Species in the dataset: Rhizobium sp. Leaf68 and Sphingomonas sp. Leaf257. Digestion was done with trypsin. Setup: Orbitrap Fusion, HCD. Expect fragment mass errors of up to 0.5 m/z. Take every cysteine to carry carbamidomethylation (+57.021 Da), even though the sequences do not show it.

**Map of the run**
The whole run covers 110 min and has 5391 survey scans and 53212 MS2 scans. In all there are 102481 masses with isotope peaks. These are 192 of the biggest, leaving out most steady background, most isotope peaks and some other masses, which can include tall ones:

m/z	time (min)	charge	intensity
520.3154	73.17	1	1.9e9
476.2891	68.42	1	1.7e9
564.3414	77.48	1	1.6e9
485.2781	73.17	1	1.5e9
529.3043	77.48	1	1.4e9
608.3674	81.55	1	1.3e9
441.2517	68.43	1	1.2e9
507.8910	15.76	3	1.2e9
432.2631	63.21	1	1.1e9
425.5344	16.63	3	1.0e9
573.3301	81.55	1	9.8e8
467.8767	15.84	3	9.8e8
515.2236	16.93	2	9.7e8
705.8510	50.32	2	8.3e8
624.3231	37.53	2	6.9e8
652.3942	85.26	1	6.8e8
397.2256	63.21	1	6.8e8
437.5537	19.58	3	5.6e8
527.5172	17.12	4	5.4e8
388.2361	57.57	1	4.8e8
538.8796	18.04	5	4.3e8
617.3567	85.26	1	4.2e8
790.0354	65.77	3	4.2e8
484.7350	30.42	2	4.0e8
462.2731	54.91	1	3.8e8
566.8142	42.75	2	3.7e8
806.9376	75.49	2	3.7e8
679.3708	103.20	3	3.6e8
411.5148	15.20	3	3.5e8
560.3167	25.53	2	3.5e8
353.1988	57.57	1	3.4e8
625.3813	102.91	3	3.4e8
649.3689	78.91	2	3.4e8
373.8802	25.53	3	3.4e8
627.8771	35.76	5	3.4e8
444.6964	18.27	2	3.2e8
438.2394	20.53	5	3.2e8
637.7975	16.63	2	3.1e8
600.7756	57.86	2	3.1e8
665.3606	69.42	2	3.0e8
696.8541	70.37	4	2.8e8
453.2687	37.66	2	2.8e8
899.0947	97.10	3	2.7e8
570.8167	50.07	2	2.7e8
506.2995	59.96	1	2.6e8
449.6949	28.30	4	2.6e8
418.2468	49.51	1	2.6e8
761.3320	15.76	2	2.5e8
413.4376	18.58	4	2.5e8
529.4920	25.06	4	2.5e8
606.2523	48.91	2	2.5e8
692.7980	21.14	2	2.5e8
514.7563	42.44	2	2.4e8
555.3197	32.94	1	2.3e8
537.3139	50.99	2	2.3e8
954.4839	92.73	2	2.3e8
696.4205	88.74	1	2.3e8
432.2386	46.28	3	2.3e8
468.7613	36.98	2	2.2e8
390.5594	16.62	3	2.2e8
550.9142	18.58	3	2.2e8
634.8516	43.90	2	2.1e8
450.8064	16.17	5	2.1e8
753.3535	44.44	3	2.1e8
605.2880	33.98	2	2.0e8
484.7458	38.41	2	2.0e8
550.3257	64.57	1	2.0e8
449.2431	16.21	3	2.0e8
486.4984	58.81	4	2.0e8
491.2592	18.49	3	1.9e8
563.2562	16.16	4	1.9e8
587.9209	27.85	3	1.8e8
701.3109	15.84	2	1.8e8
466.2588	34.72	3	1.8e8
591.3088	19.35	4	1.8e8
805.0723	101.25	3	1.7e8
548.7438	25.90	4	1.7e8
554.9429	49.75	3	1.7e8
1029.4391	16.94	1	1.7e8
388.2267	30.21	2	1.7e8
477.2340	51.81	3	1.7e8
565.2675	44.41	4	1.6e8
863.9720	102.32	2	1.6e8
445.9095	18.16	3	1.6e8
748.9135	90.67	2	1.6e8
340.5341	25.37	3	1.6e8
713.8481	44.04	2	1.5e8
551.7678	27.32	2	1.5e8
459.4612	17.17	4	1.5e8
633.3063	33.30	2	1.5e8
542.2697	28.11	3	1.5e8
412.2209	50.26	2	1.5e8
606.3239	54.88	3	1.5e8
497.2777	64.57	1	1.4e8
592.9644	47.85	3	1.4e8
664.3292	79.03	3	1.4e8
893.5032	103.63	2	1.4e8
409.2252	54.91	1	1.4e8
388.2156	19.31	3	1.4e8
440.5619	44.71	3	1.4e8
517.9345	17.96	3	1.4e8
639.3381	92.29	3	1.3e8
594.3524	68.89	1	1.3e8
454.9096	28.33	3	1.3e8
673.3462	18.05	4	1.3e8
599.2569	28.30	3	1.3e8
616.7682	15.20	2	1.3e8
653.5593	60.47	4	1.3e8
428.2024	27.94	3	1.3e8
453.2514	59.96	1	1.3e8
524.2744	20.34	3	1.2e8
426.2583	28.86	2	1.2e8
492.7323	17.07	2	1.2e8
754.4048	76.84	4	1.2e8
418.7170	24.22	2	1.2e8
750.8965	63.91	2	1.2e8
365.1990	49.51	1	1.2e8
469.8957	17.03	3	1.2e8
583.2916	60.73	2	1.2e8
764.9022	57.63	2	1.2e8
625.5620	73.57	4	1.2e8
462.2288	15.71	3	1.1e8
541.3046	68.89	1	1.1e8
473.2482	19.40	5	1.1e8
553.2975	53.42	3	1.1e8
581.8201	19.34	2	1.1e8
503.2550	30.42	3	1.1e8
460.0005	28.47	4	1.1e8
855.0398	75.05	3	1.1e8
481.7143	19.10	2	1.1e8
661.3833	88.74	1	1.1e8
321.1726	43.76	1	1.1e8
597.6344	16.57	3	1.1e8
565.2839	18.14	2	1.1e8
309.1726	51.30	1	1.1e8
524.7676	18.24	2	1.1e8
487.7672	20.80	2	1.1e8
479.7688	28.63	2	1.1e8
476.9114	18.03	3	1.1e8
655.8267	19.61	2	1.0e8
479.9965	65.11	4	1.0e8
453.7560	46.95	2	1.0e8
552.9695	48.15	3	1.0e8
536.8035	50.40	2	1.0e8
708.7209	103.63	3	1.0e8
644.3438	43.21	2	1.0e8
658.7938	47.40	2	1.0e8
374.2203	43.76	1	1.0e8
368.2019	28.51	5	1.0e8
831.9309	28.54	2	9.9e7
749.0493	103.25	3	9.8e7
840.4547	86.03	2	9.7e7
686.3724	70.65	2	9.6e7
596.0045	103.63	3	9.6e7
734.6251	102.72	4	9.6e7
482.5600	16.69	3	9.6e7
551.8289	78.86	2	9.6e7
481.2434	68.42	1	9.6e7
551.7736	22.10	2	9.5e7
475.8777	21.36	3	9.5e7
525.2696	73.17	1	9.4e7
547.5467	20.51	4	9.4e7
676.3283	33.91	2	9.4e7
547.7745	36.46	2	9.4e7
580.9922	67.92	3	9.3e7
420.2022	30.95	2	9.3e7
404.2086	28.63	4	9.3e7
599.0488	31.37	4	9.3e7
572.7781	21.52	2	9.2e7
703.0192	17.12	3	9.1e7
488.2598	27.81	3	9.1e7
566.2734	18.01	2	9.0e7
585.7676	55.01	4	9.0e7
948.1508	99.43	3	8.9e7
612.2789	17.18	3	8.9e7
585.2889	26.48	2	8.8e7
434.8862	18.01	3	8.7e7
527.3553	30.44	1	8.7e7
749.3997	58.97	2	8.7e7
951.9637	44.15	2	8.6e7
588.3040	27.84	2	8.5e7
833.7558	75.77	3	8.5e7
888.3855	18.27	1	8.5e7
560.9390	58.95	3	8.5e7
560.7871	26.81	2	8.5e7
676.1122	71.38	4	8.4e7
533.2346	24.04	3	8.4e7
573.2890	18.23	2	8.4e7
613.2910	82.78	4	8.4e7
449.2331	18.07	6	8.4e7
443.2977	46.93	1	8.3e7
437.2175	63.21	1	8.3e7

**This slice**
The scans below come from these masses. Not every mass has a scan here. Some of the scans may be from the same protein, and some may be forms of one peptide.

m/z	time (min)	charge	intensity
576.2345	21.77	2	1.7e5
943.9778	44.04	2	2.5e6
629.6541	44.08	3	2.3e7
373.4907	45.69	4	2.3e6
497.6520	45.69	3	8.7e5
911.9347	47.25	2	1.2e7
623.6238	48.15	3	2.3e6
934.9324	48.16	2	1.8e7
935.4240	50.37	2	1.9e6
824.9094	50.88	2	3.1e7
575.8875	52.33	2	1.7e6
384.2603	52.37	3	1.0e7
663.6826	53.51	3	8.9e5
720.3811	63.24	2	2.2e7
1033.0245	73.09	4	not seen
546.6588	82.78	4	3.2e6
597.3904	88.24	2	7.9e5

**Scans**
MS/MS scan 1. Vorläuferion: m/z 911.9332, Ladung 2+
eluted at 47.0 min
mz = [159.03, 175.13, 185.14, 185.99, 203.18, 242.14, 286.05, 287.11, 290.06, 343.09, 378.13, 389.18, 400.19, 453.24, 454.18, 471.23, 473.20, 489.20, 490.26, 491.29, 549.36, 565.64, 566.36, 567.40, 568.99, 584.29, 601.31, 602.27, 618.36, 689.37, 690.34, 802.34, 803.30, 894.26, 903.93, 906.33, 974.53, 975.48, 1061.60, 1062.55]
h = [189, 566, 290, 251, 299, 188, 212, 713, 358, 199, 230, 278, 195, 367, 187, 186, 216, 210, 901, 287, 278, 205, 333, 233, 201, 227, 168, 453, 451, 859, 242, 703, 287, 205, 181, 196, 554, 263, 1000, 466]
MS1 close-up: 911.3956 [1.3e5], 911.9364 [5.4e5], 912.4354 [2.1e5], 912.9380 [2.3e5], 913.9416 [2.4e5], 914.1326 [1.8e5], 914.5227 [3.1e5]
Assigned peaks: [(290.06, "y2 +DR"), (389.18, "y3 +V"), (490.26, "y4 +T"), (618.36, "y5 +Q"), (689.37, "y6 +A"), (802.34, "y7 +I"), (974.53, "y9 +GD"), (1061.60, "y10 +S"), (203.18, "b2 +TT"), (489.20, "b5 +TGQ"), (602.27, "b6 +L"), (906.33, "b9 +CSG"), (473.20, "y4-NH3"), (601.31, "y5-NH3"), (185.14, "b2-H2O"), (286.05, "b3-H2O"), (343.09, "b4-H2O"), (471.23, "b5-H2O"), (584.29, "b6-H2O"), (175.13, "y1 or a2"), (491.29, "y4 isotope"), (690.34, "y6 isotope"), (803.30, "y7 isotope"), (975.48, "y9 isotope"), (1062.55, "y10 isotope")]
Suggested sequence: TTTGQLCSGDIAQTVDR
Confidence: 99%
From: Lipoprotein (N4G62_02485, A0ABU5LLS9, Sphingomonas sanguinis)

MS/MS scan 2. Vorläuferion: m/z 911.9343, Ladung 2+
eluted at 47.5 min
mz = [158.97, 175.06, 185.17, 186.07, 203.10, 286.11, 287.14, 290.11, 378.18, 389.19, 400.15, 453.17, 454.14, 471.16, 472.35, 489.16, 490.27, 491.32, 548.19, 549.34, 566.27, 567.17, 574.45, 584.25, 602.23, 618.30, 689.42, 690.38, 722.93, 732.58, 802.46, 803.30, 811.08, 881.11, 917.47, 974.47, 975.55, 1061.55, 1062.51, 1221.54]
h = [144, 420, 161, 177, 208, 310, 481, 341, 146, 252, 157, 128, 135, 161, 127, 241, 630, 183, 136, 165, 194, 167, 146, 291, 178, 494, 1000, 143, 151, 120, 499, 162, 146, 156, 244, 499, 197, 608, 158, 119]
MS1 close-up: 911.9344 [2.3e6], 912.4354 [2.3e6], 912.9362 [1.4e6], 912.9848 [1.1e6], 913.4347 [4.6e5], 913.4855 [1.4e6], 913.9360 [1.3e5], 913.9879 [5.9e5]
Same precursor as scan 1 and at about the same time. Shared peaks include scan 1's y2, y3, y4, y5, y6, y7, y9 and y10.
Assigned peaks: [(290.11, "y2 +DR"), (389.19, "y3 +V"), (490.27, "y4 +T"), (618.30, "y5 +Q"), (689.42, "y6 +A"), (802.46, "y7 +I"), (917.47, "y8 +D"), (974.47, "y9 +G"), (1061.55, "y10 +S"), (1221.54, "y11 +C"), (811.08, "y15(2+)"), (203.10, "b2 +TT"), (489.16, "b5 +TGQ"), (602.23, "b6 +L"), (722.93, "y13-H2O(2+)"), (185.17, "b2-H2O"), (186.07, "b2-NH3"), (286.11, "b3-H2O"), (471.16, "b5-H2O"), (584.25, "b6-H2O"), (175.06, "y1 or a2"), (491.32, "y4 isotope"), (690.38, "y6 isotope"), (803.30, "y7 isotope"), (975.55, "y9 isotope"), (1062.51, "y10 isotope")]
Suggested sequence: TTTGQLCSGDIAQTVDR
Confidence: 99%
From: Lipoprotein (N4G62_02485, A0ABU5LLS9, Sphingomonas sanguinis)

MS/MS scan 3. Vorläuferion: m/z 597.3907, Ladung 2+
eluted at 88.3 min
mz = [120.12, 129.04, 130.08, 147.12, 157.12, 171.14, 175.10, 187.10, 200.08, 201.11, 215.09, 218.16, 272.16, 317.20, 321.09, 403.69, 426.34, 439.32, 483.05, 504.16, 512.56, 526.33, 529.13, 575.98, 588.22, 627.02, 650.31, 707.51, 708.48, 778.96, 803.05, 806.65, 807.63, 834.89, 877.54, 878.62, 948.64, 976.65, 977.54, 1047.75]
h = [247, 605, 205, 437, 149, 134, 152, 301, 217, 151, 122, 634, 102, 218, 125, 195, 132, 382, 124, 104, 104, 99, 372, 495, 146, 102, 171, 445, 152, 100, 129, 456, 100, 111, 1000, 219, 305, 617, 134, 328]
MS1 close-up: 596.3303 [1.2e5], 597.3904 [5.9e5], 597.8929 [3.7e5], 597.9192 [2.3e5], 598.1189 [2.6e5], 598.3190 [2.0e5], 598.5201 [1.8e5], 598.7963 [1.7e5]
Assigned peaks: [(147.12, "y1 +K"), (218.16, "y2 +A"), (317.20, "y3 +V"), (157.12, "b1 +(+43.01)-L"), (426.34, "b3 +LR"), (707.51, "b6 +PAL"), (806.65, "b7 +V"), (877.54, "b8 +A"), (439.32, "b8(2+)"), (976.65, "b9 +V"), (1047.75, "b10 +A"), (200.08, "y2-H2O"), (129.04, "a1"), (588.22, "parent-H2O(2+)"), (708.48, "b6 isotope"), (807.63, "b7 isotope"), (878.62, "b8 isotope"), (977.54, "b9 isotope")]
Suggested sequence: (+43.01)-LLRPALVAVAK
Confidence: 80%
Other contenders: another sequence or form (prob. 20%)
From: Protein GrpE (grpE, A0ABU5LU01, Sphingomonas sanguinis), if the peptide is right

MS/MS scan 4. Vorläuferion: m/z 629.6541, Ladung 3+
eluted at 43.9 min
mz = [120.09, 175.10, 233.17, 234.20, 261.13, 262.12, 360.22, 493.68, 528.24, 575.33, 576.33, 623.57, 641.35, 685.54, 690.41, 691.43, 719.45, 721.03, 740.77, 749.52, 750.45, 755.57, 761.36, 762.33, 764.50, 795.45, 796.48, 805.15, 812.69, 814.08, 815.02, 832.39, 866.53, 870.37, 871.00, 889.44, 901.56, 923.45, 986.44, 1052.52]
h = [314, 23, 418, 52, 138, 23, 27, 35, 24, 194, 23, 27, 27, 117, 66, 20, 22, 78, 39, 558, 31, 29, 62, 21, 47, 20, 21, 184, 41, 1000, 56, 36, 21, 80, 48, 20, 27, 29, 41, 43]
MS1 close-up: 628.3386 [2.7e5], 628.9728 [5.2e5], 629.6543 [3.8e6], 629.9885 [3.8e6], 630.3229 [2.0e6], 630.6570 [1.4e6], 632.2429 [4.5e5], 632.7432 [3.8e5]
Assigned peaks: [(175.10, "y1 +R"), (360.22, "y3 +QG"), (575.33, "y5 +SQ"), (690.41, "y6 +D"), (761.36, "y7 +A"), (832.39, "y8 +A"), (889.44, "y9 +G"), (986.44, "y10 +P"), (493.68, "y10(2+)"), (685.54, "y13(2+) +LRN"), (721.03, "y14(2+) +A"), (749.52, "y15(2+) +G"), (814.08, "y16(2+) +E"), (870.37, "y17(2+) +L"), (261.13, "b2 +FL"), (901.56, "b8"), (528.24, "b10(2+) +PG"), (764.50, "b15(2+)"), (805.15, "y16-H2O(2+)"), (233.17, "a2"), (120.09, "immonium F"), (576.33, "y5 isotope"), (762.33, "y7 isotope")]
Suggested sequence: FLEGALRNPGAADSQQGR
Confidence: 99%
From: F0F1 ATP synthase subunit C (N4G62_15870, A0ABU5LUB1, Sphingomonas sanguinis)

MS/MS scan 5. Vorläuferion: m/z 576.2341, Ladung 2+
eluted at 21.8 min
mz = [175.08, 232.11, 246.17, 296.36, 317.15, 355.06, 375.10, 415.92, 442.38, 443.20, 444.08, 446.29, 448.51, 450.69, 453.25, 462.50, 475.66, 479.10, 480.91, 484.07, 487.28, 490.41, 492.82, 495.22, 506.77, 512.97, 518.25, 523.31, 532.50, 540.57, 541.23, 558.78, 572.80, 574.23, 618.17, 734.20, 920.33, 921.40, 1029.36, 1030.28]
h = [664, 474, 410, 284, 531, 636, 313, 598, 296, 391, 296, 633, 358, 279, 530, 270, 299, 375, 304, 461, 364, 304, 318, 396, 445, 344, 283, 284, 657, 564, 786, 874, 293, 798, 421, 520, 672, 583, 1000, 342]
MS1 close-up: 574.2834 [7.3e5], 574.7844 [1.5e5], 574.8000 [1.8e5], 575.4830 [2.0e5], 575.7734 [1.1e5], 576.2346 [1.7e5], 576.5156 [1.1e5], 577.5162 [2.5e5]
Assigned peaks: nothing assigned
Suggested sequence: unknown

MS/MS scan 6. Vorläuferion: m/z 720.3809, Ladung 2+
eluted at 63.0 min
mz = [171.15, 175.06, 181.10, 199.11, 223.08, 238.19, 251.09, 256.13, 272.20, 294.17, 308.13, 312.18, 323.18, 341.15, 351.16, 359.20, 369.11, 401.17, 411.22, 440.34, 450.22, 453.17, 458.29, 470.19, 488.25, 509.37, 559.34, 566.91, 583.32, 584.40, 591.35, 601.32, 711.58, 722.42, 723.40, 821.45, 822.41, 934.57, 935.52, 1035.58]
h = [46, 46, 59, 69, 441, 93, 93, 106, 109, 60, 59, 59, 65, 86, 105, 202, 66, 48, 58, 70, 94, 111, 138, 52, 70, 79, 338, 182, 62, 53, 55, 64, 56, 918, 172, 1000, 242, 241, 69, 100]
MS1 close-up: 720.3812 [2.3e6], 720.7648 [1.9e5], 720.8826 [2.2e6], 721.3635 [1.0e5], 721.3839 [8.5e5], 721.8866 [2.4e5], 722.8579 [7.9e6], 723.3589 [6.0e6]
Assigned peaks: [(175.06, "y1 +R"), (272.20, "y2 +P"), (359.20, "y3 +S"), (458.29, "y4 +V"), (559.34, "y5 +T"), (722.42, "y6 +Y"), (821.45, "y7 +V"), (411.22, "y7(2+)"), (934.57, "y8 +I"), (1035.58, "y9 +T"), (566.91, "y10(2+) +P"), (251.09, "b2 +SY"), (308.13, "b3 +G"), (341.15, "y3-H2O"), (440.34, "y4-H2O"), (509.37, "y9-H2O(2+)"), (488.25, "b5-H2O"), (601.32, "b6-H2O"), (223.08, "a2"), (591.35, "a6"), (711.58, "parent-H2O(2+)"), (723.40, "y6 isotope"), (822.41, "y7 isotope"), (935.52, "y8 isotope")]
Suggested sequence: SYGPTIVYTVSPR
Confidence: 99%
From: Lipoprotein (N4G62_02485, A0ABU5LLS9, Sphingomonas sanguinis)

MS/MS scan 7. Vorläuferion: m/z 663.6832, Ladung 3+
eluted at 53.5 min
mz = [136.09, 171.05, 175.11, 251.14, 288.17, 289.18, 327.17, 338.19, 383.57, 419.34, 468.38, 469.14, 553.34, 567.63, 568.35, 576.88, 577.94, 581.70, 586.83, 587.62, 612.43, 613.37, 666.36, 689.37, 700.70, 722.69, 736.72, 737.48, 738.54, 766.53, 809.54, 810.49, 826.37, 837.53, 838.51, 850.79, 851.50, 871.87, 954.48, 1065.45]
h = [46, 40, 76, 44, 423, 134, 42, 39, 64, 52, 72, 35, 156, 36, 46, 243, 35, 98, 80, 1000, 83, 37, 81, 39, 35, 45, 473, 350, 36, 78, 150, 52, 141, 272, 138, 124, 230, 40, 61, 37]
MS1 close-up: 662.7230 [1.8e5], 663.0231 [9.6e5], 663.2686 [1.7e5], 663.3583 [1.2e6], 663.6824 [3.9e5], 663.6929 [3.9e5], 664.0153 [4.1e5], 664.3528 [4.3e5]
Assigned peaks: [(175.11, "y1 +R"), (338.19, "y2 +Y"), (553.34, "y4 +SQ"), (666.36, "y5 +I"), (826.37, "y6 +C"), (954.48, "y7 +Q"), (576.88, "y9(2+) +PT"), (689.37, "y12(2+) +PGA"), (766.53, "b8"), (837.53, "b9 +A"), (419.34, "b9(2+)"), (612.43, "b6 or y10(2+)"), (809.54, "a9 or y6-NH3"), (136.09, "immonium Y"), (838.51, "b9 isotope")]
Suggested sequence: ALRGLTPGAPTQCISQYR
Confidence: 99%
From: Lipoprotein (N4G62_02485, A0ABU5LLS9, Sphingomonas sanguinis)

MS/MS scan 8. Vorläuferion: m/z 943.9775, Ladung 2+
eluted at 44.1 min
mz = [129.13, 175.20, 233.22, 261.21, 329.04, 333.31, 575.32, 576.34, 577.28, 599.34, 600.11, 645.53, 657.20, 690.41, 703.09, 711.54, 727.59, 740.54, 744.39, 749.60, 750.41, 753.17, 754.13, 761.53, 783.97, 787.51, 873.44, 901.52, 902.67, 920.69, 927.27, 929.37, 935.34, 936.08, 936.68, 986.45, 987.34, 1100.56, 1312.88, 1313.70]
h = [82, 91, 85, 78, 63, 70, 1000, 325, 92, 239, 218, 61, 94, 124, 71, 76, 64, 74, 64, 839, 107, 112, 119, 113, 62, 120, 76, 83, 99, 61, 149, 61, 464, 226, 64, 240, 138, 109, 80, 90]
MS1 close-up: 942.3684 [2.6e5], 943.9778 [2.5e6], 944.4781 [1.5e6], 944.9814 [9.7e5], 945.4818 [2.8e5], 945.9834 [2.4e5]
Same neutral mass as scan 4, at another charge and at about the same time. The peaks in common include scan 4's b2, b8, y1, y5, y6, y7, y10 and y15(2+).
Assigned peaks: [(175.20, "y1 +R"), (575.32, "y5"), (690.41, "y6 +D"), (761.53, "y7 +A"), (986.45, "y10 +PGA"), (1100.56, "y11 +N"), (749.60, "y15(2+)"), (261.21, "b2 +FL"), (787.51, "b7"), (901.52, "b8 +N"), (599.34, "b12(2+)"), (1312.88, "b13 +D"), (744.39, "y7-NH3"), (740.54, "y15-H2O(2+)"), (233.22, "a2"), (873.44, "a8"), (935.34, "parent-H2O(2+)"), (576.34, "y5 isotope"), (987.34, "y10 isotope")]
Suggested sequence: FLEGALRNPGAADSQQGR
Confidence: 90%
From: F0F1 ATP synthase subunit C (N4G62_15870, A0ABU5LUB1, Sphingomonas sanguinis)

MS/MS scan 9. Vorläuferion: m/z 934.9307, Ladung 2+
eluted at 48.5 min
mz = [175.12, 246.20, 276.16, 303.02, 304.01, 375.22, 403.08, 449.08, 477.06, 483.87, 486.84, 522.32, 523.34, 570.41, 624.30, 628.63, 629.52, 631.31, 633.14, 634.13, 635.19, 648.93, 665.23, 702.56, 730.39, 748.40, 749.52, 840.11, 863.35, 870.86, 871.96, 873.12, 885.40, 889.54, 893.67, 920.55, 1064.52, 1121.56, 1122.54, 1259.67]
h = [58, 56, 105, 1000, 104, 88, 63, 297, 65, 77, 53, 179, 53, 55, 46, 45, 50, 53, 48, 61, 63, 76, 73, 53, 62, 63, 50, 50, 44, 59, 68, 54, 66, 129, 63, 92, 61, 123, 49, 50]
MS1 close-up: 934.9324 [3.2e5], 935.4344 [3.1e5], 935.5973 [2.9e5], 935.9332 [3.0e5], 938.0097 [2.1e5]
Assigned peaks: [(175.12, "y1 +R"), (276.16, "y2 +T"), (375.22, "y3 +V"), (522.32, "y4 +F"), (863.35, "y7 +NNI"), (920.55, "y8 +G"), (1064.52, "y10 +GS"), (1121.56, "y11 +G"), (748.40, "b8"), (631.31, "b7-H2O"), (730.39, "b8-H2O"), (523.34, "y4 isotope"), (1122.54, "y11 isotope")]
Suggested sequence: TAGGCSDVGGSGNNIFVTR
Confidence: 99%
From: Lipoprotein (N4G62_02485, A0ABU5LLS9, Sphingomonas sanguinis)

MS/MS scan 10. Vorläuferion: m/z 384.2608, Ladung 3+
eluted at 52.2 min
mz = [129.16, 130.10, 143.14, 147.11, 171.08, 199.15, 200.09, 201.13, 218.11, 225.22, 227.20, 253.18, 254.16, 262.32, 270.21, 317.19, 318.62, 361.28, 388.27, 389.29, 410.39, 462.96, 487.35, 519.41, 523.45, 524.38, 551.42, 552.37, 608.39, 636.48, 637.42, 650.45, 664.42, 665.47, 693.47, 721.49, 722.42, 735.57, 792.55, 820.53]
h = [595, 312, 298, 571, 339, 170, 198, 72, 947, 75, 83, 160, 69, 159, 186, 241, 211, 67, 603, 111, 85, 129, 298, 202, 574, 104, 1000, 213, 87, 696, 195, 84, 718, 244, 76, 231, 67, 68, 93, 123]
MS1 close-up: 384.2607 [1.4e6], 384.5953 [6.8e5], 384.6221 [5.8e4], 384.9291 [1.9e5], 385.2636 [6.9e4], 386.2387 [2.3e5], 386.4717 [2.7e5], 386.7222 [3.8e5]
Assigned peaks: [(147.11, "y1 +K"), (218.11, "y2 +A"), (317.19, "y3 +V"), (388.27, "y4 +A"), (487.35, "y5 +V"), (462.96, "y9(2+)"), (519.41, "y10(2+) +L"), (227.20, "b2 +LL"), (551.42, "b5 +RPA"), (664.42, "b6 +L"), (129.16, "y1-H2O"), (200.09, "y2-H2O"), (199.15, "a2"), (735.57, "a7"), (389.29, "y4 isotope"), (552.37, "b5 isotope"), (665.47, "b6 isotope")]
Suggested sequence: LLRPALVAVAK
Confidence: 99%
From: Protein GrpE (grpE, A0ABU5LU01, Sphingomonas sanguinis)

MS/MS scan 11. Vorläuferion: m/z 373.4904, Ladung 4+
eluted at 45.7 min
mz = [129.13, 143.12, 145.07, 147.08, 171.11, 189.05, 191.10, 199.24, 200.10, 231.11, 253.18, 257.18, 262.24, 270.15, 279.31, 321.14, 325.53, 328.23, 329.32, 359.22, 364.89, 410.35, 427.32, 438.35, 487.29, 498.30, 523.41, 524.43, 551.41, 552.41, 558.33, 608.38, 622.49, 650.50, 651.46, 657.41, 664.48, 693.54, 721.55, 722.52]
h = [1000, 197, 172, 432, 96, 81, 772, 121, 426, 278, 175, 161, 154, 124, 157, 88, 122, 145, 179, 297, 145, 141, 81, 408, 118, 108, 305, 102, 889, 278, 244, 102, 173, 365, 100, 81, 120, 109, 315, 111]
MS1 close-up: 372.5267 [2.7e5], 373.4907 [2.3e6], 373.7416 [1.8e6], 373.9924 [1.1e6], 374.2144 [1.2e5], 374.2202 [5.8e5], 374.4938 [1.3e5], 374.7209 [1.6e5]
Compared with scan 10, the neutral mass is about 340.17 Da heavier. The peaks in common include scan 10's b5 and b6. Moved by the same mass: that scan's y1 to 487.29 (y4 here), y2 to 558.33 (y5 here), y3 to 657.41 (y6 here).
Assigned peaks: [(231.11, "y2 +PD"), (359.22, "y3 +K"), (487.29, "y4 +K"), (558.33, "y5 +A"), (657.41, "y6 +V"), (329.32, "y6(2+)"), (364.89, "y7(2+) +A"), (551.41, "b5"), (664.48, "b6 +L"), (199.24, "a2"), (552.41, "b5 isotope")]
Suggested sequence: LLRPALVAVAKKPD
Confidence: 99%
From: Protein GrpE (grpE, A0ABU5LU01, Sphingomonas sanguinis)

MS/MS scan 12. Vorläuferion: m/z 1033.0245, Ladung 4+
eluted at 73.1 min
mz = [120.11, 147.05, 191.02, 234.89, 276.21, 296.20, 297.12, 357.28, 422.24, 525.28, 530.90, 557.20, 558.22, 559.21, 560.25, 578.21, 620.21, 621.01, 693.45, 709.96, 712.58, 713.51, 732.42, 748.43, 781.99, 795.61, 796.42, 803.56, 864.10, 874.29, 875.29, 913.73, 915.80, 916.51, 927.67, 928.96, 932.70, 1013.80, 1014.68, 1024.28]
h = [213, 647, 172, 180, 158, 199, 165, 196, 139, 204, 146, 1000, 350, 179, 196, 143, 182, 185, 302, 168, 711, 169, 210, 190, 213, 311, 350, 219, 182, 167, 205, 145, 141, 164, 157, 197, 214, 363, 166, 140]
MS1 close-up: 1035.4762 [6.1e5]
Assigned peaks: nothing assigned
Suggested sequence: not identified

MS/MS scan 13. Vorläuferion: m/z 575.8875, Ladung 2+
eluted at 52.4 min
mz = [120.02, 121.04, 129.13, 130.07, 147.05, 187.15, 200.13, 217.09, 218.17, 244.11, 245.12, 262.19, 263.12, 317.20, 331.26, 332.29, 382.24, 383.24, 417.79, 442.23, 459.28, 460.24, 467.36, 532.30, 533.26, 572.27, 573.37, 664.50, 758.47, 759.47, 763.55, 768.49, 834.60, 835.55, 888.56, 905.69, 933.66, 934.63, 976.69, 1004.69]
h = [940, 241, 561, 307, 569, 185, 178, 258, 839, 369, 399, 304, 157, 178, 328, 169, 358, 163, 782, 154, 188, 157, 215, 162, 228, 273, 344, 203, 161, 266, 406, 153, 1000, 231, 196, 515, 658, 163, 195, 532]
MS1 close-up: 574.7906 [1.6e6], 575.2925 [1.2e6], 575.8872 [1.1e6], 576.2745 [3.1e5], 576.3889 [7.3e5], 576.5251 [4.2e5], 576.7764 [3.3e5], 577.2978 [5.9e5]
The same neutral mass as scan 10, at another charge and at about the same time. Recurring here: that scan's b6, y1, y2 and y3.
Assigned peaks: [(147.05, "y1 +K"), (218.17, "y2 +A"), (317.20, "y3 +V"), (244.11, "y5(2+) +VA"), (768.49, "y8 +PAL"), (664.50, "b6"), (763.55, "b7 +V"), (834.60, "b8 +A"), (417.79, "b8(2+)"), (933.66, "b9 +V"), (467.36, "b9(2+)"), (1004.69, "b10 +A"), (129.13, "y1-H2O"), (200.13, "y2-H2O"), (976.69, "a10"), (835.55, "b8 isotope"), (934.63, "b9 isotope")]
Suggested sequence: LLRPALVAVAK
Confidence: 99%
From: Protein GrpE (grpE, A0ABU5LU01, Sphingomonas sanguinis)

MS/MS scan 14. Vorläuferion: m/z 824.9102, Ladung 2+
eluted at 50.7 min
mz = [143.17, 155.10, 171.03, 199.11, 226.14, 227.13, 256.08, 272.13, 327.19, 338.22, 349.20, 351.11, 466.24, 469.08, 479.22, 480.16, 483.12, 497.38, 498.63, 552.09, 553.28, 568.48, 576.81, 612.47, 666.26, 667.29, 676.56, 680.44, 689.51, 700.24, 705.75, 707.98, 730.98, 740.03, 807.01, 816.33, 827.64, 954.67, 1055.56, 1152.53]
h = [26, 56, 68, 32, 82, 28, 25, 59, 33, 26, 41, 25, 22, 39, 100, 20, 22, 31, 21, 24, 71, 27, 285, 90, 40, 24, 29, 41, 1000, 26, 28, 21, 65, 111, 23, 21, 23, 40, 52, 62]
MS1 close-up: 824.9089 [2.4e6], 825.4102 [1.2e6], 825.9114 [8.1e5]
Against scan 7, this peptide measures about 340.22 Da lighter. The peaks in common include scan 7's y2, y4, y5, y9(2+) and y12(2+). Shifted by that mass: that scan's b9 to 497.38 (b6 here).
Assigned peaks: [(338.22, "y2 +YR"), (466.24, "y3 +Q"), (553.28, "y4 +S"), (666.26, "y5 +I"), (1055.56, "y8 +TQC"), (1152.53, "y9 +P"), (576.81, "y9(2+)"), (612.47, "y10(2+) +A"), (689.51, "y12(2+) +PG"), (740.03, "y13(2+) +T"), (171.03, "b2 +GL"), (272.13, "b3 +T"), (497.38, "b6 +PGA"), (351.11, "b4-H2O"), (479.22, "b6-H2O"), (143.17, "a2"), (480.16, "b6-H2O isotope")]
Suggested sequence: GLTPGAPTQCISQYR
Confidence: 99%
From: Lipoprotein (N4G62_02485, A0ABU5LLS9, Sphingomonas sanguinis)

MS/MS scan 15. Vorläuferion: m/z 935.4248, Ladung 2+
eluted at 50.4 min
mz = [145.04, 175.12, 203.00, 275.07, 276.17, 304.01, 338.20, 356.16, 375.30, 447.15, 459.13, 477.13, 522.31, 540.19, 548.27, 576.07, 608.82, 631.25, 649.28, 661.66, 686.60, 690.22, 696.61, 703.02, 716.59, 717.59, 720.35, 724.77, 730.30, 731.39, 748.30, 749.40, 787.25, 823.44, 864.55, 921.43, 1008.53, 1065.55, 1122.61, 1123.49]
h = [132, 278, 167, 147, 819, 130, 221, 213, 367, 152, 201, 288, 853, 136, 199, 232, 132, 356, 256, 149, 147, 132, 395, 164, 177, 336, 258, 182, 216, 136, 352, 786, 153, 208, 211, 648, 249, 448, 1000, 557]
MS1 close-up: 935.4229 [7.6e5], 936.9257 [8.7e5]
Against scan 9, this peptide measures about 0.99 Da heavier. Recurring here: that scan's b8, y1, y2, y3 and y4.
Assigned peaks: [(175.12, "y1 +R"), (276.17, "y2 +T"), (375.30, "y3 +V"), (522.31, "y4 +F"), (749.40, "y6 +NI"), (864.55, "y7 +N(+0.98)"), (921.43, "y8 +G"), (1008.53, "y9 +S"), (1065.55, "y10 +G"), (1122.61, "y11 +G"), (447.15, "b5"), (649.28, "b7 +SD"), (748.30, "b8 +V"), (631.25, "b7-H2O"), (730.30, "b8-H2O"), (787.25, "b9-H2O"), (145.04, "a2"), (720.35, "a8"), (1123.49, "y11 isotope")]
Suggested sequence: TAGGCSDVGGSGN(+0.98)NIFVTR
Confidence: 95%
From: Lipoprotein (N4G62_02485, A0ABU5LLS9, Sphingomonas sanguinis)

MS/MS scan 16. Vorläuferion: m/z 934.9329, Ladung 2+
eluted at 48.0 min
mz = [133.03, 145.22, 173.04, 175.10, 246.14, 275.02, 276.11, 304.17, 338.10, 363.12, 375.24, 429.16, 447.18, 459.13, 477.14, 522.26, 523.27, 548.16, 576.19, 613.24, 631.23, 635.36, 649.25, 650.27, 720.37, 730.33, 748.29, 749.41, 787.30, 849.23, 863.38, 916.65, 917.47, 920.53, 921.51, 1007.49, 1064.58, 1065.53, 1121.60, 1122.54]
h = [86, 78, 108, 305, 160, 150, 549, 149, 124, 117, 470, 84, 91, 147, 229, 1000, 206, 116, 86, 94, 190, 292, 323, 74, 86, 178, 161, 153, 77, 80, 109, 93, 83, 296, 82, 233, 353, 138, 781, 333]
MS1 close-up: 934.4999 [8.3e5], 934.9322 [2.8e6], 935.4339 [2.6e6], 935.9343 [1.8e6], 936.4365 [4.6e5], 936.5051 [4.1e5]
The same precursor as scan 9 and at about the same time. The peaks in common include that scan's y1, y2, y3, y4, y7, y8, y10 and y11.
Assigned peaks: [(175.10, "y1 +R"), (276.11, "y2 +T"), (375.24, "y3 +V"), (522.26, "y4 +F"), (635.36, "y5 +I"), (749.41, "y6 +N"), (863.38, "y7 +N"), (920.53, "y8 +G"), (1007.49, "y9 +S"), (1064.58, "y10 +G"), (1121.60, "y11 +G"), (849.23, "y17(2+)"), (173.04, "b2 +TA"), (447.18, "b5 +GGC"), (649.25, "b7 +SD"), (748.29, "b8 +V"), (429.16, "b5-H2O"), (631.23, "b7-H2O"), (730.33, "b8-H2O"), (787.30, "b9-H2O"), (145.22, "a2"), (720.37, "a8"), (523.27, "y4 isotope"), (650.27, "b7 isotope"), (921.51, "y8 isotope"), (1065.53, "y10 isotope"), (1122.54, "y11 isotope")]
Suggested sequence: TAGGCSDVGGSGNNIFVTR
Confidence: 99%
From: Lipoprotein (N4G62_02485, A0ABU5LLS9, Sphingomonas sanguinis)

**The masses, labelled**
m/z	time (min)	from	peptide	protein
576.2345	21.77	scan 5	unknown	-
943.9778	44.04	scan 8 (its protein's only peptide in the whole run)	FLEGALRNPGAADSQQGR	F0F1 ATP synthase subunit C (A0ABU5LUB1) (rests on one peptide)
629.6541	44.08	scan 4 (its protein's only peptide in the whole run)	FLEGALRNPGAADSQQGR	F0F1 ATP synthase subunit C (A0ABU5LUB1) (rests on one peptide)
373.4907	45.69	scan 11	LLRPALVAVAKKPD	grpE
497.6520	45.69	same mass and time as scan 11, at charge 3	LLRPALVAVAKKPD	grpE
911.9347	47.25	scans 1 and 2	TTTGQLCSGDIAQTVDR	Lipoprotein (A0ABU5LLS9)
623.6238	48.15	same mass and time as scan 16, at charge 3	TAGGCSDVGGSGNNIFVTR	Lipoprotein (A0ABU5LLS9)
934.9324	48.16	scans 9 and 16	TAGGCSDVGGSGNNIFVTR	Lipoprotein (A0ABU5LLS9)
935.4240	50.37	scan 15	TAGGCSDVGGSGN(+0.98)NIFVTR	Lipoprotein (A0ABU5LLS9)
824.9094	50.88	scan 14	GLTPGAPTQCISQYR	Lipoprotein (A0ABU5LLS9)
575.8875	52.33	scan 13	LLRPALVAVAK	grpE
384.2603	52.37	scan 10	LLRPALVAVAK	grpE
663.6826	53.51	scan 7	ALRGLTPGAPTQCISQYR	Lipoprotein (A0ABU5LLS9)
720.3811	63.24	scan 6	SYGPTIVYTVSPR	Lipoprotein (A0ABU5LLS9)
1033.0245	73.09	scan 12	unknown	-
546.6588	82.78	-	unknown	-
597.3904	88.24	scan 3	(+43.01)-LLRPALVAVAK (uncertain)	grpE, if the peptide is right

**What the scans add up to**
- Scans 1, 2, 6, 7, 9, 14, 15 and 16: 5 peptides of Lipoprotein (N4G62_02485, A0ABU5LLS9, Sphingomonas sanguinis). These scans cover residues 44-61, 67-79 and 86-121 of its 142 residues.
- Scans 10, 11 and 13: 2 peptides of Protein GrpE (grpE, A0ABU5LU01, Sphingomonas sanguinis). These scans cover residues 168-181 of its 181 residues. Scan 3 may belong here too.